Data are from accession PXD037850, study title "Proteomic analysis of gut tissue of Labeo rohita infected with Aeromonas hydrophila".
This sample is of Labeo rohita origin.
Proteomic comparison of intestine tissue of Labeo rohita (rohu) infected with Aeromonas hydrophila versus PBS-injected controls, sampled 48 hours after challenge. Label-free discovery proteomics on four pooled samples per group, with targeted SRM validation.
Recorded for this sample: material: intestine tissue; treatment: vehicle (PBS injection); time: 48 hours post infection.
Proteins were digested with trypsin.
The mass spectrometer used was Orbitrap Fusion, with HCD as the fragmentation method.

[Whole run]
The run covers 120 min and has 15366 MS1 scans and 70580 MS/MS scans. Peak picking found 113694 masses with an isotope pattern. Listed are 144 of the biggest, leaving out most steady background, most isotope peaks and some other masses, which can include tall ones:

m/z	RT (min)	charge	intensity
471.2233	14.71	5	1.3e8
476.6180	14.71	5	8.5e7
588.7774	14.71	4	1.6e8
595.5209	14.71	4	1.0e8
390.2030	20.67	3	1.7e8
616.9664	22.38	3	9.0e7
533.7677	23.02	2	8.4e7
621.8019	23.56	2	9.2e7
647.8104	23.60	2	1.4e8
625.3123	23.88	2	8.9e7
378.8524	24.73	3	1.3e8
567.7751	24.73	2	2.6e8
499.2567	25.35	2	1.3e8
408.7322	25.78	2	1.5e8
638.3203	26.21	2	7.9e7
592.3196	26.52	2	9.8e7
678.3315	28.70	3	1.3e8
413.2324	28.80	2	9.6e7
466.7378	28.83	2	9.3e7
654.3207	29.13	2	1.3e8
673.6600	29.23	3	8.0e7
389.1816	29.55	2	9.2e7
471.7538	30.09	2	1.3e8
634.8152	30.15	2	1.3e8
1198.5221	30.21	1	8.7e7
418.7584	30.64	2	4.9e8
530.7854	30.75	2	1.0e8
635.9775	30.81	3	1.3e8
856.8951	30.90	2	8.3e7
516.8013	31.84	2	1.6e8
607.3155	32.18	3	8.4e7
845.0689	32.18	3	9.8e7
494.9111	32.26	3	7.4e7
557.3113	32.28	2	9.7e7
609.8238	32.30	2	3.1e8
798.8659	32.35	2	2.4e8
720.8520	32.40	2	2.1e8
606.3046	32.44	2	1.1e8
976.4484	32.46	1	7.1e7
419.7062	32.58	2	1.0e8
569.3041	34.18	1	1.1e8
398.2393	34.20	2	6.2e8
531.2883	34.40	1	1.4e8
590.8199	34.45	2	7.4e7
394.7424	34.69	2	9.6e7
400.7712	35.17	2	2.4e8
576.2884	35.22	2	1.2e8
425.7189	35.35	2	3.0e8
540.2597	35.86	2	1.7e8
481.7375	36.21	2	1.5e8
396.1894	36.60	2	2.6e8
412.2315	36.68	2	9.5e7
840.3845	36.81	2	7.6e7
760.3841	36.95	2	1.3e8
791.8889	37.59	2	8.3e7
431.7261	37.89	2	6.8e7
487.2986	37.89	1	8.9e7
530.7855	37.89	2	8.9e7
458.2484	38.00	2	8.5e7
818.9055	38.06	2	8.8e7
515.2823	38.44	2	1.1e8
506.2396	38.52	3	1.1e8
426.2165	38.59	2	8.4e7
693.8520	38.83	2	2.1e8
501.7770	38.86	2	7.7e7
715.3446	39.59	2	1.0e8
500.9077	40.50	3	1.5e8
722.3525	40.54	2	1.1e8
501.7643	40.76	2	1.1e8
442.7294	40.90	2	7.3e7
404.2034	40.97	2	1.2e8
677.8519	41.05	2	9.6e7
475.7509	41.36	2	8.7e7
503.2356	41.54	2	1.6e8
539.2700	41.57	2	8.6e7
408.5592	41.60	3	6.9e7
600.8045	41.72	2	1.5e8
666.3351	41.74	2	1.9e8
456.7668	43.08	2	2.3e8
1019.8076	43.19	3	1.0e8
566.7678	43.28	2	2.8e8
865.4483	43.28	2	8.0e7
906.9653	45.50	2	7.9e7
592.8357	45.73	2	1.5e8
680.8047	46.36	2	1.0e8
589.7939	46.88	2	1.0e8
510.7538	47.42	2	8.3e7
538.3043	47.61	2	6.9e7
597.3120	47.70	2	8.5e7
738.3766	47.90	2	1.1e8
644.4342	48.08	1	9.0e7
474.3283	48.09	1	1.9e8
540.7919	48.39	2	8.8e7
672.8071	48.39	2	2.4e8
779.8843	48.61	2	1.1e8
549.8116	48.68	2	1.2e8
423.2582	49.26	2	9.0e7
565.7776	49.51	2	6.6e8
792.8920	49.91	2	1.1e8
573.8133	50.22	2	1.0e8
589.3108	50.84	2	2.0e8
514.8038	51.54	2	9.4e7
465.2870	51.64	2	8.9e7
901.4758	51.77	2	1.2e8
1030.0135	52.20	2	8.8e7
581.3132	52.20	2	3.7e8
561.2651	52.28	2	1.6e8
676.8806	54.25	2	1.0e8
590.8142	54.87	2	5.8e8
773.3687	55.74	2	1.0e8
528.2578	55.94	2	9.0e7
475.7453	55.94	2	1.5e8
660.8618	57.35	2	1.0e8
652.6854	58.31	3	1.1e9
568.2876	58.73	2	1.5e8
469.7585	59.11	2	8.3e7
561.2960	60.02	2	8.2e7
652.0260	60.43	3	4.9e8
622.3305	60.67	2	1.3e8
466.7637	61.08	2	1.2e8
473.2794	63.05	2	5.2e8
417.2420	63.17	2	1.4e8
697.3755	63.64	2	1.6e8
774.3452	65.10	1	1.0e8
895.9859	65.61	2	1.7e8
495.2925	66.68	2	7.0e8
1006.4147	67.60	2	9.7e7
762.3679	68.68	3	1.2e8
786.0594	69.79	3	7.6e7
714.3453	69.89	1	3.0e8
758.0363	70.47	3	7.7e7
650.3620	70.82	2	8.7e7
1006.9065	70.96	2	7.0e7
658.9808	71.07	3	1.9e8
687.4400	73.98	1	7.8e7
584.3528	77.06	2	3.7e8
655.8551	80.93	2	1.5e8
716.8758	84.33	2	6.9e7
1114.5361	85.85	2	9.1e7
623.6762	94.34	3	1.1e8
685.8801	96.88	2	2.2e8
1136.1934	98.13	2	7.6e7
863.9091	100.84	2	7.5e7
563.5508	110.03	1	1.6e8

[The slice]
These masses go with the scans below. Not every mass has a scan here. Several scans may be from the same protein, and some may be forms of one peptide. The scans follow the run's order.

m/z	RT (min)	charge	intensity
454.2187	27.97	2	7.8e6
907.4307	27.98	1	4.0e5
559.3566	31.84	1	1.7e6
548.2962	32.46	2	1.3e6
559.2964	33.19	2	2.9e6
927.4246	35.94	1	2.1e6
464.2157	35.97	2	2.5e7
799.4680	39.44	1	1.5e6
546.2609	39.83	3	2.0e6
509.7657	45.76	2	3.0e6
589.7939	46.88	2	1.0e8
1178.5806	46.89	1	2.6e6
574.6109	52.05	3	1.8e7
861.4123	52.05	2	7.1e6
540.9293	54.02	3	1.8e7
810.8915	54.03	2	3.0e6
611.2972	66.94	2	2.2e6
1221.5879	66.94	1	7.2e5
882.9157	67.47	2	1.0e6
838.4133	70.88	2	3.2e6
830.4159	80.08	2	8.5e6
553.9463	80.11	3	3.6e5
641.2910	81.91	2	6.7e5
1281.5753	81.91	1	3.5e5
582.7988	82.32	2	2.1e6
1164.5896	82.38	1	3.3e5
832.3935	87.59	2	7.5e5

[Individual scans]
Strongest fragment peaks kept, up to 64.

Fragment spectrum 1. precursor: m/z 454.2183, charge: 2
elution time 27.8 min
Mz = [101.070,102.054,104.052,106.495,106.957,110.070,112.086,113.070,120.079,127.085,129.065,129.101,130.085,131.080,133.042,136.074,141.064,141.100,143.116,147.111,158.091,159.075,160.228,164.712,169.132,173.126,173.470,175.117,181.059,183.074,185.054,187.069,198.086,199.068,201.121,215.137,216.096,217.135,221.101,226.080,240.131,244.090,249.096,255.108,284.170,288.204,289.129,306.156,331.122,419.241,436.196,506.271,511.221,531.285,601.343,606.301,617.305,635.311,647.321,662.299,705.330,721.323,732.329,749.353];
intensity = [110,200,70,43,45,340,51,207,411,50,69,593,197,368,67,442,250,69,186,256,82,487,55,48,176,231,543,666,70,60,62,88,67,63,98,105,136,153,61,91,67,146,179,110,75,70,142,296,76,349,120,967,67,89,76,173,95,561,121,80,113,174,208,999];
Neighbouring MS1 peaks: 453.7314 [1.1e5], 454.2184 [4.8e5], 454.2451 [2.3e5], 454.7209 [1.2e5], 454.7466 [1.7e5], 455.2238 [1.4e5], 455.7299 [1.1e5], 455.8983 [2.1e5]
Best hit: GTNESLMR
Reliability: 0.99
Competing matches: none in contention
Peak identities:
102.054	Imm-E
104.052	Imm-M
112.086	Imm-R-NH3
131.080	a2
141.064	b2-H2O
158.091	y1-NH3
159.075	b2
173.126	internal-SL-CO
175.117	y1
198.086	internal-TN-H2O
201.121	internal-SL
216.096	internal-TN
226.080	internal-NE-H2O
244.090	internal-NE
255.108	b3-H2O
289.129	y2-NH3
306.156	y2
331.122	internal-NES
419.241	y3
506.271	y4
617.305	y5-H2O
635.311	y5
732.329	y6-NH3
749.353	y6

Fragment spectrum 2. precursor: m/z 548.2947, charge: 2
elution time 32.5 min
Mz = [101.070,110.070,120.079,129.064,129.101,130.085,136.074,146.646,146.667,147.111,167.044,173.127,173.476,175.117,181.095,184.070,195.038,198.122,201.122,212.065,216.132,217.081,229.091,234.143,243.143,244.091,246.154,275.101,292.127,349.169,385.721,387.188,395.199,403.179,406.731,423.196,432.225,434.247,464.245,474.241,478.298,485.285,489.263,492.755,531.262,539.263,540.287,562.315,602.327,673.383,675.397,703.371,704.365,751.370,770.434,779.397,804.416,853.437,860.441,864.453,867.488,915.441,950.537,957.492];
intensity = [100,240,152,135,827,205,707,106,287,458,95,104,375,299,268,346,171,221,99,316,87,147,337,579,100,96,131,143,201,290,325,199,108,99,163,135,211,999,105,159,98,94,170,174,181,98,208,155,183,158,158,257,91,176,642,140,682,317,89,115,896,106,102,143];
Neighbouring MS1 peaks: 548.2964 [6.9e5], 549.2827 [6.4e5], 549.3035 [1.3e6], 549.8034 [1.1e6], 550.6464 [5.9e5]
Best hit: NNPPAIVQDK
Reliability: 0.99
Competing matches: none in contention
Peak identities:
101.070	Imm-Q
129.101	y1-H2O
130.085	y1-NH3
147.111	y1
212.065	b2-NH3
229.091	b2
385.721	y7++
395.199	a4
423.196	b4
434.247	y8++
478.298	internal-PPAIV
489.263	y4
673.383	y6
770.434	y7
867.488	y8

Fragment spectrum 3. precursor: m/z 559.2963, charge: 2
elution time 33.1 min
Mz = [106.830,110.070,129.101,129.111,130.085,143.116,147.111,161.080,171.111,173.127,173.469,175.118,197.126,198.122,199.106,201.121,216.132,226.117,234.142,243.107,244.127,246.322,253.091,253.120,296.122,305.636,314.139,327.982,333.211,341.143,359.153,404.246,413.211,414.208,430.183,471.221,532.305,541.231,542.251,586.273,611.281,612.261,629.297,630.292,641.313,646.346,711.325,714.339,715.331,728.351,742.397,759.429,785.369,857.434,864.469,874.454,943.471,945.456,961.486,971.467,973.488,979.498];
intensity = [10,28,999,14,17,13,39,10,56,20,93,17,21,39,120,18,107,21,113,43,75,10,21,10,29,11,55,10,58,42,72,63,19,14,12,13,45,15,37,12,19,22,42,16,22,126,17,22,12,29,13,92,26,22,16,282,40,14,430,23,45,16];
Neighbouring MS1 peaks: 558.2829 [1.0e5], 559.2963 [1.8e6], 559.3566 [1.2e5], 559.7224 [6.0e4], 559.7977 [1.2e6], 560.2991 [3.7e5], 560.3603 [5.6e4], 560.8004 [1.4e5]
Best hit: [+57.0215]-VSDLNQAVSK
Reliability: 0.75
Competing matches: none in contention
Peak identities:
129.101	a1
130.085	y1-NH3
143.116	internal-AV-CO
147.111	y1
171.111	internal-AV
216.132	a2
226.117	b2-H2O
234.142	y2
243.107	internal-NQ
244.127	b2
333.211	y3
341.143	b3-H2O
359.153	b3
404.246	y4
413.211	internal-NQAV
532.305	y5
586.273	b5
646.346	y6
714.339	b6
742.397	y7-NH3
759.429	y7
785.369	b7
857.434	y8-NH3
874.454	y8
943.471	y9-H2O
961.486	y9
971.467	b9

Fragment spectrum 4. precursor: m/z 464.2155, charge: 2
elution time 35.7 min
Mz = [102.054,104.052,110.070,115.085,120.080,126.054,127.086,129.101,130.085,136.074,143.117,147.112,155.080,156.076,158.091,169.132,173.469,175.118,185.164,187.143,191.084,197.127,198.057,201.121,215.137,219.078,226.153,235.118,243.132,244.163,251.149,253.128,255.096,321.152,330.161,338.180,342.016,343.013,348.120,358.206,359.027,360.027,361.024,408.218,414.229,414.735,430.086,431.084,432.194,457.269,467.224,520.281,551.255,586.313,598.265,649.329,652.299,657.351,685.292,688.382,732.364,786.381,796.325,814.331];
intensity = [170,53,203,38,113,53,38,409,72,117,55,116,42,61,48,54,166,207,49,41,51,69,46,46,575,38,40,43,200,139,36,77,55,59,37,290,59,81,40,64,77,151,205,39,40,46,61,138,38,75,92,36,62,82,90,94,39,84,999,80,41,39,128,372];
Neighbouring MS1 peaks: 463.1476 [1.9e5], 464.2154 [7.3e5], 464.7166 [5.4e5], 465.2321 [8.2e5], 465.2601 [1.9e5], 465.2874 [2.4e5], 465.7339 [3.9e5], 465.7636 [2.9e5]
Best hit: LESMEYR
Reliability: 0.99
Competing matches: none in contention
Peak identities:
102.054	Imm-E
104.052	Imm-M
136.074	Imm-Y
158.091	y1-NH3
175.118	y1
191.084	internal-SM-CO
215.137	a2
219.078	internal-SM
243.132	b2
321.152	y2-NH3
330.161	b3
338.180	y2
348.120	internal-ESM
467.224	y3
598.265	y4
685.292	y5
796.325	y6-H2O
814.331	y6

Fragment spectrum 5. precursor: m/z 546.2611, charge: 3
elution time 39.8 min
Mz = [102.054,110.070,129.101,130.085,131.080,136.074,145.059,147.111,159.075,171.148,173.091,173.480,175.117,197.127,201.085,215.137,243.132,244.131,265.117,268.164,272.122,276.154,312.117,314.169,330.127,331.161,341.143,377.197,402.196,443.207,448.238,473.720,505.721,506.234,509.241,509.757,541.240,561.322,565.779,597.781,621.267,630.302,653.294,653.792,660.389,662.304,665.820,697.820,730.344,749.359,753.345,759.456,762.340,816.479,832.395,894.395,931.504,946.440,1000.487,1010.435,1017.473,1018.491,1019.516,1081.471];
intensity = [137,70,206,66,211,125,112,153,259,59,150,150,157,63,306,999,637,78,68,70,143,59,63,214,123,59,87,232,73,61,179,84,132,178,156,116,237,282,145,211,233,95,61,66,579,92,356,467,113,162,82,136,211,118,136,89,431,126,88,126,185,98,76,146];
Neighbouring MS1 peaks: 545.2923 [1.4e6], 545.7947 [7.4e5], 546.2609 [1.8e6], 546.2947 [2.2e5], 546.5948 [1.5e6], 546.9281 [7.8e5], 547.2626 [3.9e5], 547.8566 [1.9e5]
Best hit: LEAEIANM[+15.9949]KDEMAR
Reliability: 0.99
Competing matches: none in contention
Peak identities:
102.054	Imm-E
173.091	internal-EA-CO
175.117	y1
201.085	internal-EA
215.137	a2
243.132	b2
312.117	internal-EAE-H2O
314.169	b3
330.127	internal-EAE
377.197	y3
443.207	b4
473.720	y8-CH4SO++
505.721	y8++
506.234	y4
509.241	y9-CH4SO++
541.240	y9++
565.779	y10-CH4SO++
597.781	y10++
621.267	y5
630.302	y11-CH4SO++
653.294	y11-H2O++
653.792	y11-NH3++
662.304	y11++
665.820	y12-CH4SO++
697.820	y12++
730.344	y13-CH4SO++
749.359	y6
753.345	y13-H2O++
762.340	y13++
832.395	y7-CH4SO
946.440	y8-CH4SO
1010.435	y8
1017.473	y9-CH4SO
1081.471	y9

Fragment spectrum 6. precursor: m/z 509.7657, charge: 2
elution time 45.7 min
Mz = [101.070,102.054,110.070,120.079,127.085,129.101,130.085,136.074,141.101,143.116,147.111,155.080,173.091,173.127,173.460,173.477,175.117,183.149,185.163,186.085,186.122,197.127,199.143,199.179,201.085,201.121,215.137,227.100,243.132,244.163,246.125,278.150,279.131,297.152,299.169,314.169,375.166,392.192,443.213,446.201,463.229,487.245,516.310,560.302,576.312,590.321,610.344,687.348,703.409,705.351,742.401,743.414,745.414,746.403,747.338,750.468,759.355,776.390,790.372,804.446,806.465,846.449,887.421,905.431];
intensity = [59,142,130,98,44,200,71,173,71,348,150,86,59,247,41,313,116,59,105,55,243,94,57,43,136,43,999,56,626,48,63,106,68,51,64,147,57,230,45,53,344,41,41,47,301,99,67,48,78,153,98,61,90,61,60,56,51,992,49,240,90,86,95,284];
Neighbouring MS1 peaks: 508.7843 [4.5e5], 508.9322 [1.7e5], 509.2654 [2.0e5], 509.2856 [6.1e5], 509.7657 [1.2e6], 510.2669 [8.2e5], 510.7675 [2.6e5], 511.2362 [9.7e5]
Against scan 5, this peptide measures about 618.24 Da lighter. Recurring here: that scan's b2, b3 and b4. Moved by the same mass: that scan's y8 to 392.192 (y3 here), y9 to 463.229 (y4 here).
Best hit: LEAEIANMK
Reliability: 0.99
Competing matches: none in contention
Peak identities:
102.054	Imm-E
129.101	y1-H2O
130.085	y1-NH3
147.111	y1
173.091	internal-EA-CO
186.085	internal-AN
201.085	internal-EA
215.137	a2
243.132	b2
278.150	y2
299.169	internal-IAN
314.169	b3
375.166	y3-NH3
392.192	y3
443.213	b4
446.201	y4-NH3
463.229	y4
576.312	y5
687.348	y6-H2O
705.351	y6
776.390	y7
887.421	y8-H2O
905.431	y8

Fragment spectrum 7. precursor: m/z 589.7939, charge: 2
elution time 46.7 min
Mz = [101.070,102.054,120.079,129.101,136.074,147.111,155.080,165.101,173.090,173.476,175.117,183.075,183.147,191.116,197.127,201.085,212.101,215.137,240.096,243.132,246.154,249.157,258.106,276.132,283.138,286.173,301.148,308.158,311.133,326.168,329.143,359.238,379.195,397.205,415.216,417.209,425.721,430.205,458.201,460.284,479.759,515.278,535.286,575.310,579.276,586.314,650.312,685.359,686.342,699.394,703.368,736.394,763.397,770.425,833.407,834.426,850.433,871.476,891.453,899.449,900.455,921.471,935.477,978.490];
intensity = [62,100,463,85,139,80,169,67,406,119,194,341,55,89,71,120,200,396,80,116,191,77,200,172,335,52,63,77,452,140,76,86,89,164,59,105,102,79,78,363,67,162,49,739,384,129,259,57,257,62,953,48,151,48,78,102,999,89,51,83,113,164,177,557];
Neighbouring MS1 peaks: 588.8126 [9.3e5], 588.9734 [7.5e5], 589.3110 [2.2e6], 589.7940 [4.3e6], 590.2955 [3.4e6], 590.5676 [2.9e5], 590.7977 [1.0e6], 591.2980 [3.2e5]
Best hit: EAGAFQDTIAR
Reliability: 0.99
Competing matches: none in contention
Peak identities:
101.070	Imm-Q
102.054	a1
120.079	Imm-F
173.090	a2
175.117	y1
183.075	b2-H2O
197.127	internal-TI-H2O
201.085	b2
215.137	internal-TI
240.096	b3-H2O
246.154	y2
258.106	b3
276.132	internal-FQ
286.173	internal-TIA
301.148	a4
311.133	b4-H2O
329.143	b4
359.238	y3
417.209	y7-NH3++
425.721	y7++
458.201	b5-H2O
460.284	y4
575.310	y5
685.359	y6-H2O
686.342	y6-NH3
703.368	y6
833.407	y7-NH3
850.433	y7
921.471	y8
978.490	y9
Probably co-isolated: EITALAPSTM[+15.9949]K/2 at m/z 589.31, with y1 147.111, b2 243.132, b4 415.216, y5 579.276, y6 650.312, y7 763.397, y8 834.426, y9 935.477

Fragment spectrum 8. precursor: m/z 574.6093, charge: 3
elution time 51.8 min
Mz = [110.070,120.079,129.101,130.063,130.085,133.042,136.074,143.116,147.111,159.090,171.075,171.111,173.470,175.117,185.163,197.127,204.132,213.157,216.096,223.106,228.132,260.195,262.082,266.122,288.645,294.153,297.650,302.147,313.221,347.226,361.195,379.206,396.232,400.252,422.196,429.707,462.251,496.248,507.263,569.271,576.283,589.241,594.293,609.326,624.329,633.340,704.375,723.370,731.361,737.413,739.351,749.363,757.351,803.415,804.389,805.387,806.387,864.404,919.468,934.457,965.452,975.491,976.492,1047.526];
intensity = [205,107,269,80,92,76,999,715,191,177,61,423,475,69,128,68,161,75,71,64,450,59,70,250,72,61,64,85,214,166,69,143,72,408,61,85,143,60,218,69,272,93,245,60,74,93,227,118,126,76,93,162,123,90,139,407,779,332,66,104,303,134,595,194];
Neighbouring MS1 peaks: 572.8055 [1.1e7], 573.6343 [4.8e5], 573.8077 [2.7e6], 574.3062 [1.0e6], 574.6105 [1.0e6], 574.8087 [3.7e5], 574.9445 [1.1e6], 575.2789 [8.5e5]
Best hit: HQIQSYTC[+57.0215]EIDSLK
Reliability: 0.99
Competing matches: none in contention
Peak identities:
110.070	Imm-H
129.101	y1-H2O
130.085	y1-NH3
133.042	Imm-C(cam)
136.074	Imm-Y
147.111	y1
260.195	y2
266.122	b2
288.645	b5-H2O++
297.650	b5++
347.226	y3
361.195	b3-H2O
379.206	b3
429.707	b7++
462.251	y4
507.263	b4
576.283	b5-H2O
594.293	b5
704.375	y6
739.351	b6-H2O
757.351	b6
864.404	y7
965.452	y8

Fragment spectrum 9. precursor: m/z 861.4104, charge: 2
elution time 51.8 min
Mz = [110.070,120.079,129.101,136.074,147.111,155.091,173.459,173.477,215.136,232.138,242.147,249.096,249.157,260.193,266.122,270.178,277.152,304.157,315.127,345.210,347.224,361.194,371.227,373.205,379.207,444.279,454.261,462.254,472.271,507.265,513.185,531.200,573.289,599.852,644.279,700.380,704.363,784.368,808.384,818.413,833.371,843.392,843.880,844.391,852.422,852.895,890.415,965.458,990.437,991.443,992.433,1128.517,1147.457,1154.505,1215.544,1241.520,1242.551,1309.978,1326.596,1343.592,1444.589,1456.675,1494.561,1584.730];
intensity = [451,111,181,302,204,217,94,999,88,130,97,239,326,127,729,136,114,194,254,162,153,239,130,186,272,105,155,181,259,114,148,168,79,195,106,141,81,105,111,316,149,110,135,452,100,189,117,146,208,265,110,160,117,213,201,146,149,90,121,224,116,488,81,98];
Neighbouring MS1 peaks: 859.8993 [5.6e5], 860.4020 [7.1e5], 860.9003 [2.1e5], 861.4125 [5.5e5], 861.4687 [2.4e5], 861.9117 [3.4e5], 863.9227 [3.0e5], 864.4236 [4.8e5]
Same neutral mass as scan 8, in a different charge state and at about the same time. The peaks in common include that scan's b3, b4, y1, y2, y3, y4, y6 and y8.
Best hit: HQIQSYTC[+57.0215]EIDSLK
Reliability: 0.99
Competing matches: none in contention
Peak identities:
110.070	Imm-H
129.101	y1-H2O
136.074	Imm-Y
147.111	y1
242.147	internal-QI
249.096	b2-NH3
260.193	y2
266.122	b2
347.224	y3
361.194	b3-H2O
379.207	b3
462.254	y4
507.265	b4
704.363	y6
784.368	y13-NH3++
852.422	prec-H2O++
852.895	prec-NH3++
965.458	y8
1128.517	y9
1147.457	b9
1215.544	y10
1242.551	b10-H2O
1326.596	y11-NH3
1343.592	y11
1444.589	b12-H2O
1456.675	y12
1584.730	y13

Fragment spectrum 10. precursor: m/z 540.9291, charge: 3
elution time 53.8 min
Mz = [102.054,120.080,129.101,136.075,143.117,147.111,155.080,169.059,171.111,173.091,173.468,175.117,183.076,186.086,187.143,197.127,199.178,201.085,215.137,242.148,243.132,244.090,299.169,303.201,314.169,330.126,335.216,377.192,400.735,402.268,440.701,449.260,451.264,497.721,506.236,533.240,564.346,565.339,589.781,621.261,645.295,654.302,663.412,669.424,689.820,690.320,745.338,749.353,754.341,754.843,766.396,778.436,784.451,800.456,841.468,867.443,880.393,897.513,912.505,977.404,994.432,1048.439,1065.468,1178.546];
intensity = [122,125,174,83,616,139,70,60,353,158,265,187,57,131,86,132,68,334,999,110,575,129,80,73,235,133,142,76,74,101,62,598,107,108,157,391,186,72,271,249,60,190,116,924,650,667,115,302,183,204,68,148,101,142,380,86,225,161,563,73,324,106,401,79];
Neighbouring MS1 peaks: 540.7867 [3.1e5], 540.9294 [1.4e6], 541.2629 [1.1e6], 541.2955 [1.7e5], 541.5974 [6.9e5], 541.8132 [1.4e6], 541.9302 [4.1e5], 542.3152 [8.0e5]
Compared with scan 5, the neutral mass is about 16.00 Da lighter. Recurring here: that scan's b2, b3, y1, y3, y4, y5 and y6. Moved by the same mass, divided by the ion's charge: that scan's y8 to 994.432, y8++ to 497.721, y9 to 1065.468, y9++ to 533.240, y10++ to 589.781.
Best hit: LEAEIANMKDEMAR
Reliability: 0.99
Competing matches: none in contention
Peak identities:
102.054	Imm-E
173.091	internal-EA-CO
175.117	y1
183.076	internal-EA-H2O
186.086	internal-AN
201.085	internal-EA
215.137	a2
243.132	b2
314.169	b3
330.126	internal-EAE
377.192	y3
440.701	y7++
497.721	y8++
506.236	y4
533.240	y9++
589.781	y10++
621.261	y5
645.295	y11-H2O++
654.302	y11++
689.820	y12++
690.320	y12++ iso1
745.338	y13-H2O++
749.353	y6
754.341	y13++
754.843	y13++ iso1
880.393	y7
977.404	y8-NH3
994.432	y8
1048.439	y9-NH3
1065.468	y9
1178.546	y10
Probably co-isolated: GLAGDPGIVGVK/2 at m/z 541.81, with y1 147.111, b2 171.111, b3 242.148, b4 299.169, y3 303.201, y4 402.268, y7 669.424, y8 784.451, y9 841.468, y10 912.505

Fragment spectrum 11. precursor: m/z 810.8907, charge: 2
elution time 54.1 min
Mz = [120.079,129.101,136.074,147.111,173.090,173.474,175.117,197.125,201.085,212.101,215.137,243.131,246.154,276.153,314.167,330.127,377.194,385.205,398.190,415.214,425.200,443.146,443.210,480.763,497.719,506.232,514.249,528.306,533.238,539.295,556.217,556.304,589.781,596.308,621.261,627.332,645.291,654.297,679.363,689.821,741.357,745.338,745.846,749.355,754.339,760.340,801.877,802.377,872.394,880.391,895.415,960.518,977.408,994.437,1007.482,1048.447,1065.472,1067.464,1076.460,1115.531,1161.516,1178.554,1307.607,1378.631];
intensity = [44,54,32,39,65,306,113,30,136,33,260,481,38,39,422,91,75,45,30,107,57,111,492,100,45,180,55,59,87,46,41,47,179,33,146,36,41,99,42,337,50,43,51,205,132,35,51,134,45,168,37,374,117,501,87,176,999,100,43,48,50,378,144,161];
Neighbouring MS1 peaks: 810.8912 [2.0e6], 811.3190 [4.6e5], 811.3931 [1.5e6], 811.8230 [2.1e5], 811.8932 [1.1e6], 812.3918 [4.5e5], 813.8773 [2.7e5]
Same neutral mass as scan 10, in a different charge state and at about the same time. The peaks in common include scan 10's y8++, y9, y9++, y10, y10++, y11++, y12++ and y13++.
Best hit: LEAEIANMKDEMAR
Reliability: 0.99
Competing matches: none in contention
Peak identities:
173.090	internal-EA-CO
175.117	y1
201.085	internal-EA
215.137	a2
243.131	b2
246.154	y2
314.167	b3
330.127	internal-EAE
377.194	y3
385.205	internal-AEIA
415.214	a4
425.200	b4-H2O
443.210	b4
497.719	y8++
506.232	y4
533.238	y9++
589.781	y10++
621.261	y5
627.332	b6
645.291	y11-H2O++
654.297	y11++
689.821	y12++
745.338	y13-H2O++
745.846	y13-H2O++ iso1
749.355	y6
754.339	y13++
801.877	prec-H2O++
802.377	prec-NH3++
880.391	y7
977.408	y8-NH3
994.437	y8
1048.447	y9-NH3
1065.472	y9
1115.531	b10
1161.516	y10-NH3
1178.554	y10
1307.607	y11
1378.631	y12

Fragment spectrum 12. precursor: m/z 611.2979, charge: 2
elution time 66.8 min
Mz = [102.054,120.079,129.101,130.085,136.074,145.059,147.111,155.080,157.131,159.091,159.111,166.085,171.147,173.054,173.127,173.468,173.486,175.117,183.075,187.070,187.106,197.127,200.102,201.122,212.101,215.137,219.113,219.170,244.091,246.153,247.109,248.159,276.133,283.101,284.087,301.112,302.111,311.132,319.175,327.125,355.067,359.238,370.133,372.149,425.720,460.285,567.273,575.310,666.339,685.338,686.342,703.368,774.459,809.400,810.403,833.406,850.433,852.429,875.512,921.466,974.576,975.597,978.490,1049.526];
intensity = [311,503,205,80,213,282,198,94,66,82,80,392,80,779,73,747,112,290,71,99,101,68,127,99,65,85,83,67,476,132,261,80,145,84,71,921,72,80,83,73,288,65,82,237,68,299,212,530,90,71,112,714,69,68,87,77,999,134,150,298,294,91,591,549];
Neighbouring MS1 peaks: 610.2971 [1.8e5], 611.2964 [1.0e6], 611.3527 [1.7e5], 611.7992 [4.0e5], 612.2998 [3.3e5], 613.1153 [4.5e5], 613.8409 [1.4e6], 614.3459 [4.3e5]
Relative to scan 7, the neutral mass is about 43.01 Da heavier. The peaks in common include that scan's y3, y4, y5, y6, y7, y7++, y8 and y9. Moved by the same mass: that scan's b2 to 244.091, b3 to 301.112, b4 to 372.149.
Best hit: [+43.0058]-EAGAFQDTIAR
Reliability: 0.90
Competing matches: none in contention
Peak identities:
102.054	Imm-E
120.079	Imm-F
145.059	a1
173.054	b1
175.117	y1
197.127	internal-TI-H2O
200.102	internal-AGA
215.137	internal-TI
219.113	internal-AF
244.091	b2
246.153	y2
276.133	internal-FQ
283.101	b3-H2O
301.112	b3
359.238	y3
372.149	b4
425.720	y7++
460.285	y4
575.310	y5
686.342	y6-NH3
703.368	y6
833.406	y7-NH3
850.433	y7
921.466	y8
978.490	y9
1049.526	y10

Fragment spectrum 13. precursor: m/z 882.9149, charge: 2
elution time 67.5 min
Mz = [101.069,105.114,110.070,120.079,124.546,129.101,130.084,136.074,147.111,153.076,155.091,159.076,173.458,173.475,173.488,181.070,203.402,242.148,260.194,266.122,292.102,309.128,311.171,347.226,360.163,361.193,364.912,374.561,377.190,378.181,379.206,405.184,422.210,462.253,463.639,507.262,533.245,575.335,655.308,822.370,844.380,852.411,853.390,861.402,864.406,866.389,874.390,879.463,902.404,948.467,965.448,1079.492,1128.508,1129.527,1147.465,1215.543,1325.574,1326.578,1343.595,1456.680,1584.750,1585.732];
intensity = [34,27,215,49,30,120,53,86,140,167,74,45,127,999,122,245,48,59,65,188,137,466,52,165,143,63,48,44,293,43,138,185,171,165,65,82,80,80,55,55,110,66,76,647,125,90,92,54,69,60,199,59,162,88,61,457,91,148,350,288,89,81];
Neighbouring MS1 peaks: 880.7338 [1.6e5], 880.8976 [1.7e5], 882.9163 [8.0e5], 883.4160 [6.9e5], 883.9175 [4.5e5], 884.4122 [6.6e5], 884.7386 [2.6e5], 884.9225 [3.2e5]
Relative to scan 9, the neutral mass is about 43.01 Da heavier. Shared peaks include that scan's y3, y4, y8, y9, y10, y11, y12 and y13. Shifted by that mass: scan 9's b2 to 309.128, b3 to 422.210.
Best hit: [+43.0058]-HQIQSYTC[+57.0215]EIDSLK
Reliability: 0.90
Competing matches: none in contention
Peak identities:
101.069	Imm-Q
110.070	Imm-H
129.101	y1-H2O
130.084	y1-NH3
136.074	Imm-Y
147.111	y1
153.076	a1
181.070	b1
242.148	internal-QI
260.194	y2
292.102	b2-NH3
309.128	b2
347.226	y3
405.184	b3-NH3
422.210	b3
462.253	y4
533.245	b4-NH3
575.335	y5
864.406	y7
874.390	prec-NH3++
965.448	y8
1128.508	y9
1215.543	y10
1326.578	y11-NH3
1343.595	y11
1456.680	y12
1584.750	y13

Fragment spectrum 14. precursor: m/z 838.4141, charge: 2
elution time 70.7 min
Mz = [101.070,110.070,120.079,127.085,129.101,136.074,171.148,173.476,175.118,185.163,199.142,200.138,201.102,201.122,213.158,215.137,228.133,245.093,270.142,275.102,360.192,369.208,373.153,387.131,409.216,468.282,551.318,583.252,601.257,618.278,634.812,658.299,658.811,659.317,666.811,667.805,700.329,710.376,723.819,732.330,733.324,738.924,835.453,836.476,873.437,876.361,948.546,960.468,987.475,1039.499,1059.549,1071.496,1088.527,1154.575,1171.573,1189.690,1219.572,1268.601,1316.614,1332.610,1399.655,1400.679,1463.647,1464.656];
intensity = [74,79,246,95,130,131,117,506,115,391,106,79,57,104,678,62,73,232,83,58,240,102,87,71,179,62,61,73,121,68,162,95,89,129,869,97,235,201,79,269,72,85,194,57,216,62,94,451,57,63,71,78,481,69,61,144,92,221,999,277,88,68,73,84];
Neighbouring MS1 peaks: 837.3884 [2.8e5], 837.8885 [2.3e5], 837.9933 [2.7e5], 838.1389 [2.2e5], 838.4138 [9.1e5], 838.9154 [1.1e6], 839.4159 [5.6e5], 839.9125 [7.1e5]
Best hit: IVM[+15.9949]PMQSYSTISFR
Reliability: 0.98
Competing matches: none in contention
Peak identities:
101.070	Imm-Q
120.079	Imm-F
136.074	Imm-Y
175.118	y1
185.163	a2
201.122	internal-IS
213.158	b2
215.137	internal-TI
245.093	internal-M[+15.9949]P
360.192	b3
409.216	y3
658.811	y11++
659.317	y11++ iso1
700.329	y12-CH4SO++
710.376	y6
723.819	y12-NH3++
732.330	y12++
873.437	y7
960.468	y8
1071.496	y9-NH3
1088.527	y9
1219.572	y10
1316.614	y11
1399.655	y12-CH4SO
1463.647	y12
1464.656	y12 iso1

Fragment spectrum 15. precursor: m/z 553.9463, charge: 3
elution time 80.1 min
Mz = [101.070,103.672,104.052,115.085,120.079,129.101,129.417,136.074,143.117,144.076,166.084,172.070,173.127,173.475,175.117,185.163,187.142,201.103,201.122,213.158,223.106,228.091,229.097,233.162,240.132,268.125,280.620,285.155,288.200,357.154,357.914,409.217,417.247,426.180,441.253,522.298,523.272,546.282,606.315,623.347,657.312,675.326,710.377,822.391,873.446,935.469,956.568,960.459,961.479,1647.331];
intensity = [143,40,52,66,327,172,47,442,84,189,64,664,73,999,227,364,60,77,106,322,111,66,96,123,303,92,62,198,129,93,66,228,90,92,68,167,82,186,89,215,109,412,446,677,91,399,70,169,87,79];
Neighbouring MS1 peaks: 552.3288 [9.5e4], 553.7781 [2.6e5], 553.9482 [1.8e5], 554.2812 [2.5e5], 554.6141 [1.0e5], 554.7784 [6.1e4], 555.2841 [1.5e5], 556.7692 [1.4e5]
Compared with scan 14, this peptide measures about 16.00 Da lighter. Recurring here: scan 14's b2, y1, y3, y6, y7 and y8.
Best hit: IVMPMQSYSTISFR
Reliability: 0.99
Competing matches: none in contention
Peak identities:
101.070	Imm-Q
104.052	Imm-M
120.079	Imm-F
136.074	Imm-Y
175.117	y1
185.163	a2
213.158	b2
357.154	internal-PMQ
409.217	y3
441.253	b4
522.298	y4
606.315	y5-NH3
623.347	y5
710.377	y6
873.446	y7
960.459	y8

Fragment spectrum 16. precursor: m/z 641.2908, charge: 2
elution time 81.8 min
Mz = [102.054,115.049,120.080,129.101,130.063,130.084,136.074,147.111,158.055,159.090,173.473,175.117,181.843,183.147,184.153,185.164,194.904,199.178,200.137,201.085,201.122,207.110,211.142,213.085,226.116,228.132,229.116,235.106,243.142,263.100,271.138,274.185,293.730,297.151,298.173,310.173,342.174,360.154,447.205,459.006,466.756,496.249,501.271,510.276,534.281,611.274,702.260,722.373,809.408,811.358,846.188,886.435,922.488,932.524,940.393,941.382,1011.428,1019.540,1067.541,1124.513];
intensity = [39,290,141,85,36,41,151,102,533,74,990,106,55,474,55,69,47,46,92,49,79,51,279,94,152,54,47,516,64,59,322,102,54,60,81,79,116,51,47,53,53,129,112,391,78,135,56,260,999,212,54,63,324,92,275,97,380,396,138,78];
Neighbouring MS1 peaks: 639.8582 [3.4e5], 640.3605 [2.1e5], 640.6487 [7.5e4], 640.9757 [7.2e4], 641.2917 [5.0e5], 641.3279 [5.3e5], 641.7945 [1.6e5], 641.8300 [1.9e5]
Best hit: [+43.0058]-NIAEAEDWYK
Reliability: 0.90
Competing matches: none in contention
Peak identities:
102.054	Imm-E
129.101	y1-H2O
130.084	y1-NH3
136.074	Imm-Y
147.111	y1
158.055	b1
159.090	Imm-W
243.142	a2
271.138	b2
310.173	y2
342.174	b3
496.249	y3
611.274	y4
811.358	y6
940.393	y7
1011.428	y8
1124.513	y9

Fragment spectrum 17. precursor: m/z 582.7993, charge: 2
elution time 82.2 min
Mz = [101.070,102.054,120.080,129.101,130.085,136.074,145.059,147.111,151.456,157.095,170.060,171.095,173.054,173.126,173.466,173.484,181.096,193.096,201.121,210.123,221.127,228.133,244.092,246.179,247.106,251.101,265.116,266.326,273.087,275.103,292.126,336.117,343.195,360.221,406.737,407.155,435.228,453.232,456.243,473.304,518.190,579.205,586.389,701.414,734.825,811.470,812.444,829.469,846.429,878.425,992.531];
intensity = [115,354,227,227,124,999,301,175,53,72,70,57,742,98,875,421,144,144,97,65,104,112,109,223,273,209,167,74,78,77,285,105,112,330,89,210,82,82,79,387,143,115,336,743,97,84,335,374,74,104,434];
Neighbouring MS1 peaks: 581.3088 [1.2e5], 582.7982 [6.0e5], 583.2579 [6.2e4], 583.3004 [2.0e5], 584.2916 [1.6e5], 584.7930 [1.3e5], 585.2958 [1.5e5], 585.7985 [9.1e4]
Best hit: [+43.0058]-EYQDLLNVK
Reliability: 0.90
Competing matches: none in contention
Peak identities:
101.070	Imm-Q
102.054	Imm-E
129.101	y1-H2O
130.085	y1-NH3
136.074	Imm-Y
145.059	a1
147.111	y1
173.054	b1
228.133	internal-LN
244.092	internal-QD
246.179	y2
292.126	internal-YQ
336.117	b2
343.195	y3-NH3
360.221	y3
407.155	internal-YQD
456.243	internal-DLLN
473.304	y4
579.205	b4
586.389	y5
701.414	y6
811.470	y7-H2O
812.444	y7-NH3
829.469	y7
992.531	y8

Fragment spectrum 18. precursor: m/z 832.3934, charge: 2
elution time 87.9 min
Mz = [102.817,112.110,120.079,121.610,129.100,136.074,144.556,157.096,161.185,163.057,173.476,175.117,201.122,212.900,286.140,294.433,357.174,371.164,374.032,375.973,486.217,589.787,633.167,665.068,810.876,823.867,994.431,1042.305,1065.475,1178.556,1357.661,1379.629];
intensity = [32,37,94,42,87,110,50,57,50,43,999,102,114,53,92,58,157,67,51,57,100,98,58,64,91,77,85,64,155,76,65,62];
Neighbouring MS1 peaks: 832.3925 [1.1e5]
Against scan 11, the neutral mass is about 43.01 Da heavier. The peaks in common include scan 11's y1, y8, y9, y10 and y10++. Shifted by that mass: that scan's b2 to 286.140, b3 to 357.174, b4 to 486.217.
Best hit: [+43.0058]-LEAEIANMKDEMAR
Reliability: 0.85
Competing matches: none in contention
Peak identities:
129.100	a1
157.096	b1
175.117	y1
286.140	b2
357.174	b3
486.217	b4
589.787	y10++
823.867	prec-NH3++
994.431	y8
1065.475	y9
1178.556	y10

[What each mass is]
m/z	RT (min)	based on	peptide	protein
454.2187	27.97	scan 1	GTNESLMR	Desmin (A0ABQ8MKH9)
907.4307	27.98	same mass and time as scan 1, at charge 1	GTNESLMR	Desmin (A0ABQ8MKH9)
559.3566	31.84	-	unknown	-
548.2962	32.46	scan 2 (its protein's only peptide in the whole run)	NNPPAIVQDK	TOM1-like protein 2 (A0ABQ8M6N2) (rests on one peptide)
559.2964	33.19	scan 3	[+57.0215]-VSDLNQAVSK (uncertain)	Desmin (A0ABQ8MKH9), if the peptide is right
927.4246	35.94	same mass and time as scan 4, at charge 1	LESMEYR	Desmin (A0ABQ8MKH9)
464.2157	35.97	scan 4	LESMEYR	Desmin (A0ABQ8MKH9)
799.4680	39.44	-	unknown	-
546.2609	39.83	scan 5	LEAEIANM[+15.9949]KDEMAR	Desmin (A0ABQ8MKH9)
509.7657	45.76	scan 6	LEAEIANMK	Desmin (A0ABQ8MKH9)
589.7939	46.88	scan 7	EAGAFQDTIAR	Desmin (A0ABQ8MKH9)
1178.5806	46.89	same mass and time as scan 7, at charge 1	EAGAFQDTIAR	Desmin (A0ABQ8MKH9)
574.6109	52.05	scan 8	HQIQSYTC[+57.0215]EIDSLK	Desmin (A0ABQ8MKH9)
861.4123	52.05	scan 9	HQIQSYTC[+57.0215]EIDSLK	Desmin (A0ABQ8MKH9)
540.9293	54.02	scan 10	LEAEIANMKDEMAR	Desmin (A0ABQ8MKH9)
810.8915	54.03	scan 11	LEAEIANMKDEMAR	Desmin (A0ABQ8MKH9)
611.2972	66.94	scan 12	[+43.0058]-EAGAFQDTIAR	Desmin (A0ABQ8MKH9)
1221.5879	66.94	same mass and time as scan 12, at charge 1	[+43.0058]-EAGAFQDTIAR	Desmin (A0ABQ8MKH9)
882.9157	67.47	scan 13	[+43.0058]-HQIQSYTC[+57.0215]EIDSLK	Desmin (A0ABQ8MKH9)
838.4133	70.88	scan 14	IVM[+15.9949]PMQSYSTISFR	Desmin (A0ABQ8MKH9)
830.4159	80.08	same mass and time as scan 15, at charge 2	IVMPMQSYSTISFR	Desmin (A0ABQ8MKH9)
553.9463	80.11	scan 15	IVMPMQSYSTISFR	Desmin (A0ABQ8MKH9)
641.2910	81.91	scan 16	[+43.0058]-NIAEAEDWYK	Desmin (A0ABQ8MKH9)
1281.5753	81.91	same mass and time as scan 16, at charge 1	[+43.0058]-NIAEAEDWYK	Desmin (A0ABQ8MKH9)
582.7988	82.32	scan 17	[+43.0058]-EYQDLLNVK	Desmin (A0ABQ8MKH9)
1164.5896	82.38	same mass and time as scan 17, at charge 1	[+43.0058]-EYQDLLNVK	Desmin (A0ABQ8MKH9)
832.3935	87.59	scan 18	[+43.0058]-LEAEIANMKDEMAR	Desmin (A0ABQ8MKH9)

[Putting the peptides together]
- Scans 1, 4, 5, 6, 7, 8, 9, 10, 11, 12, 13, 14, 15, 16, 17 and 18: 9 peptides of Desmin (H4Q32_011882, A0ABQ8MKH9). These scans cover residues 289-298, 320-348, 360-384, 388-396 and 417-430 of its 504 residues. Scan 3 may belong here too.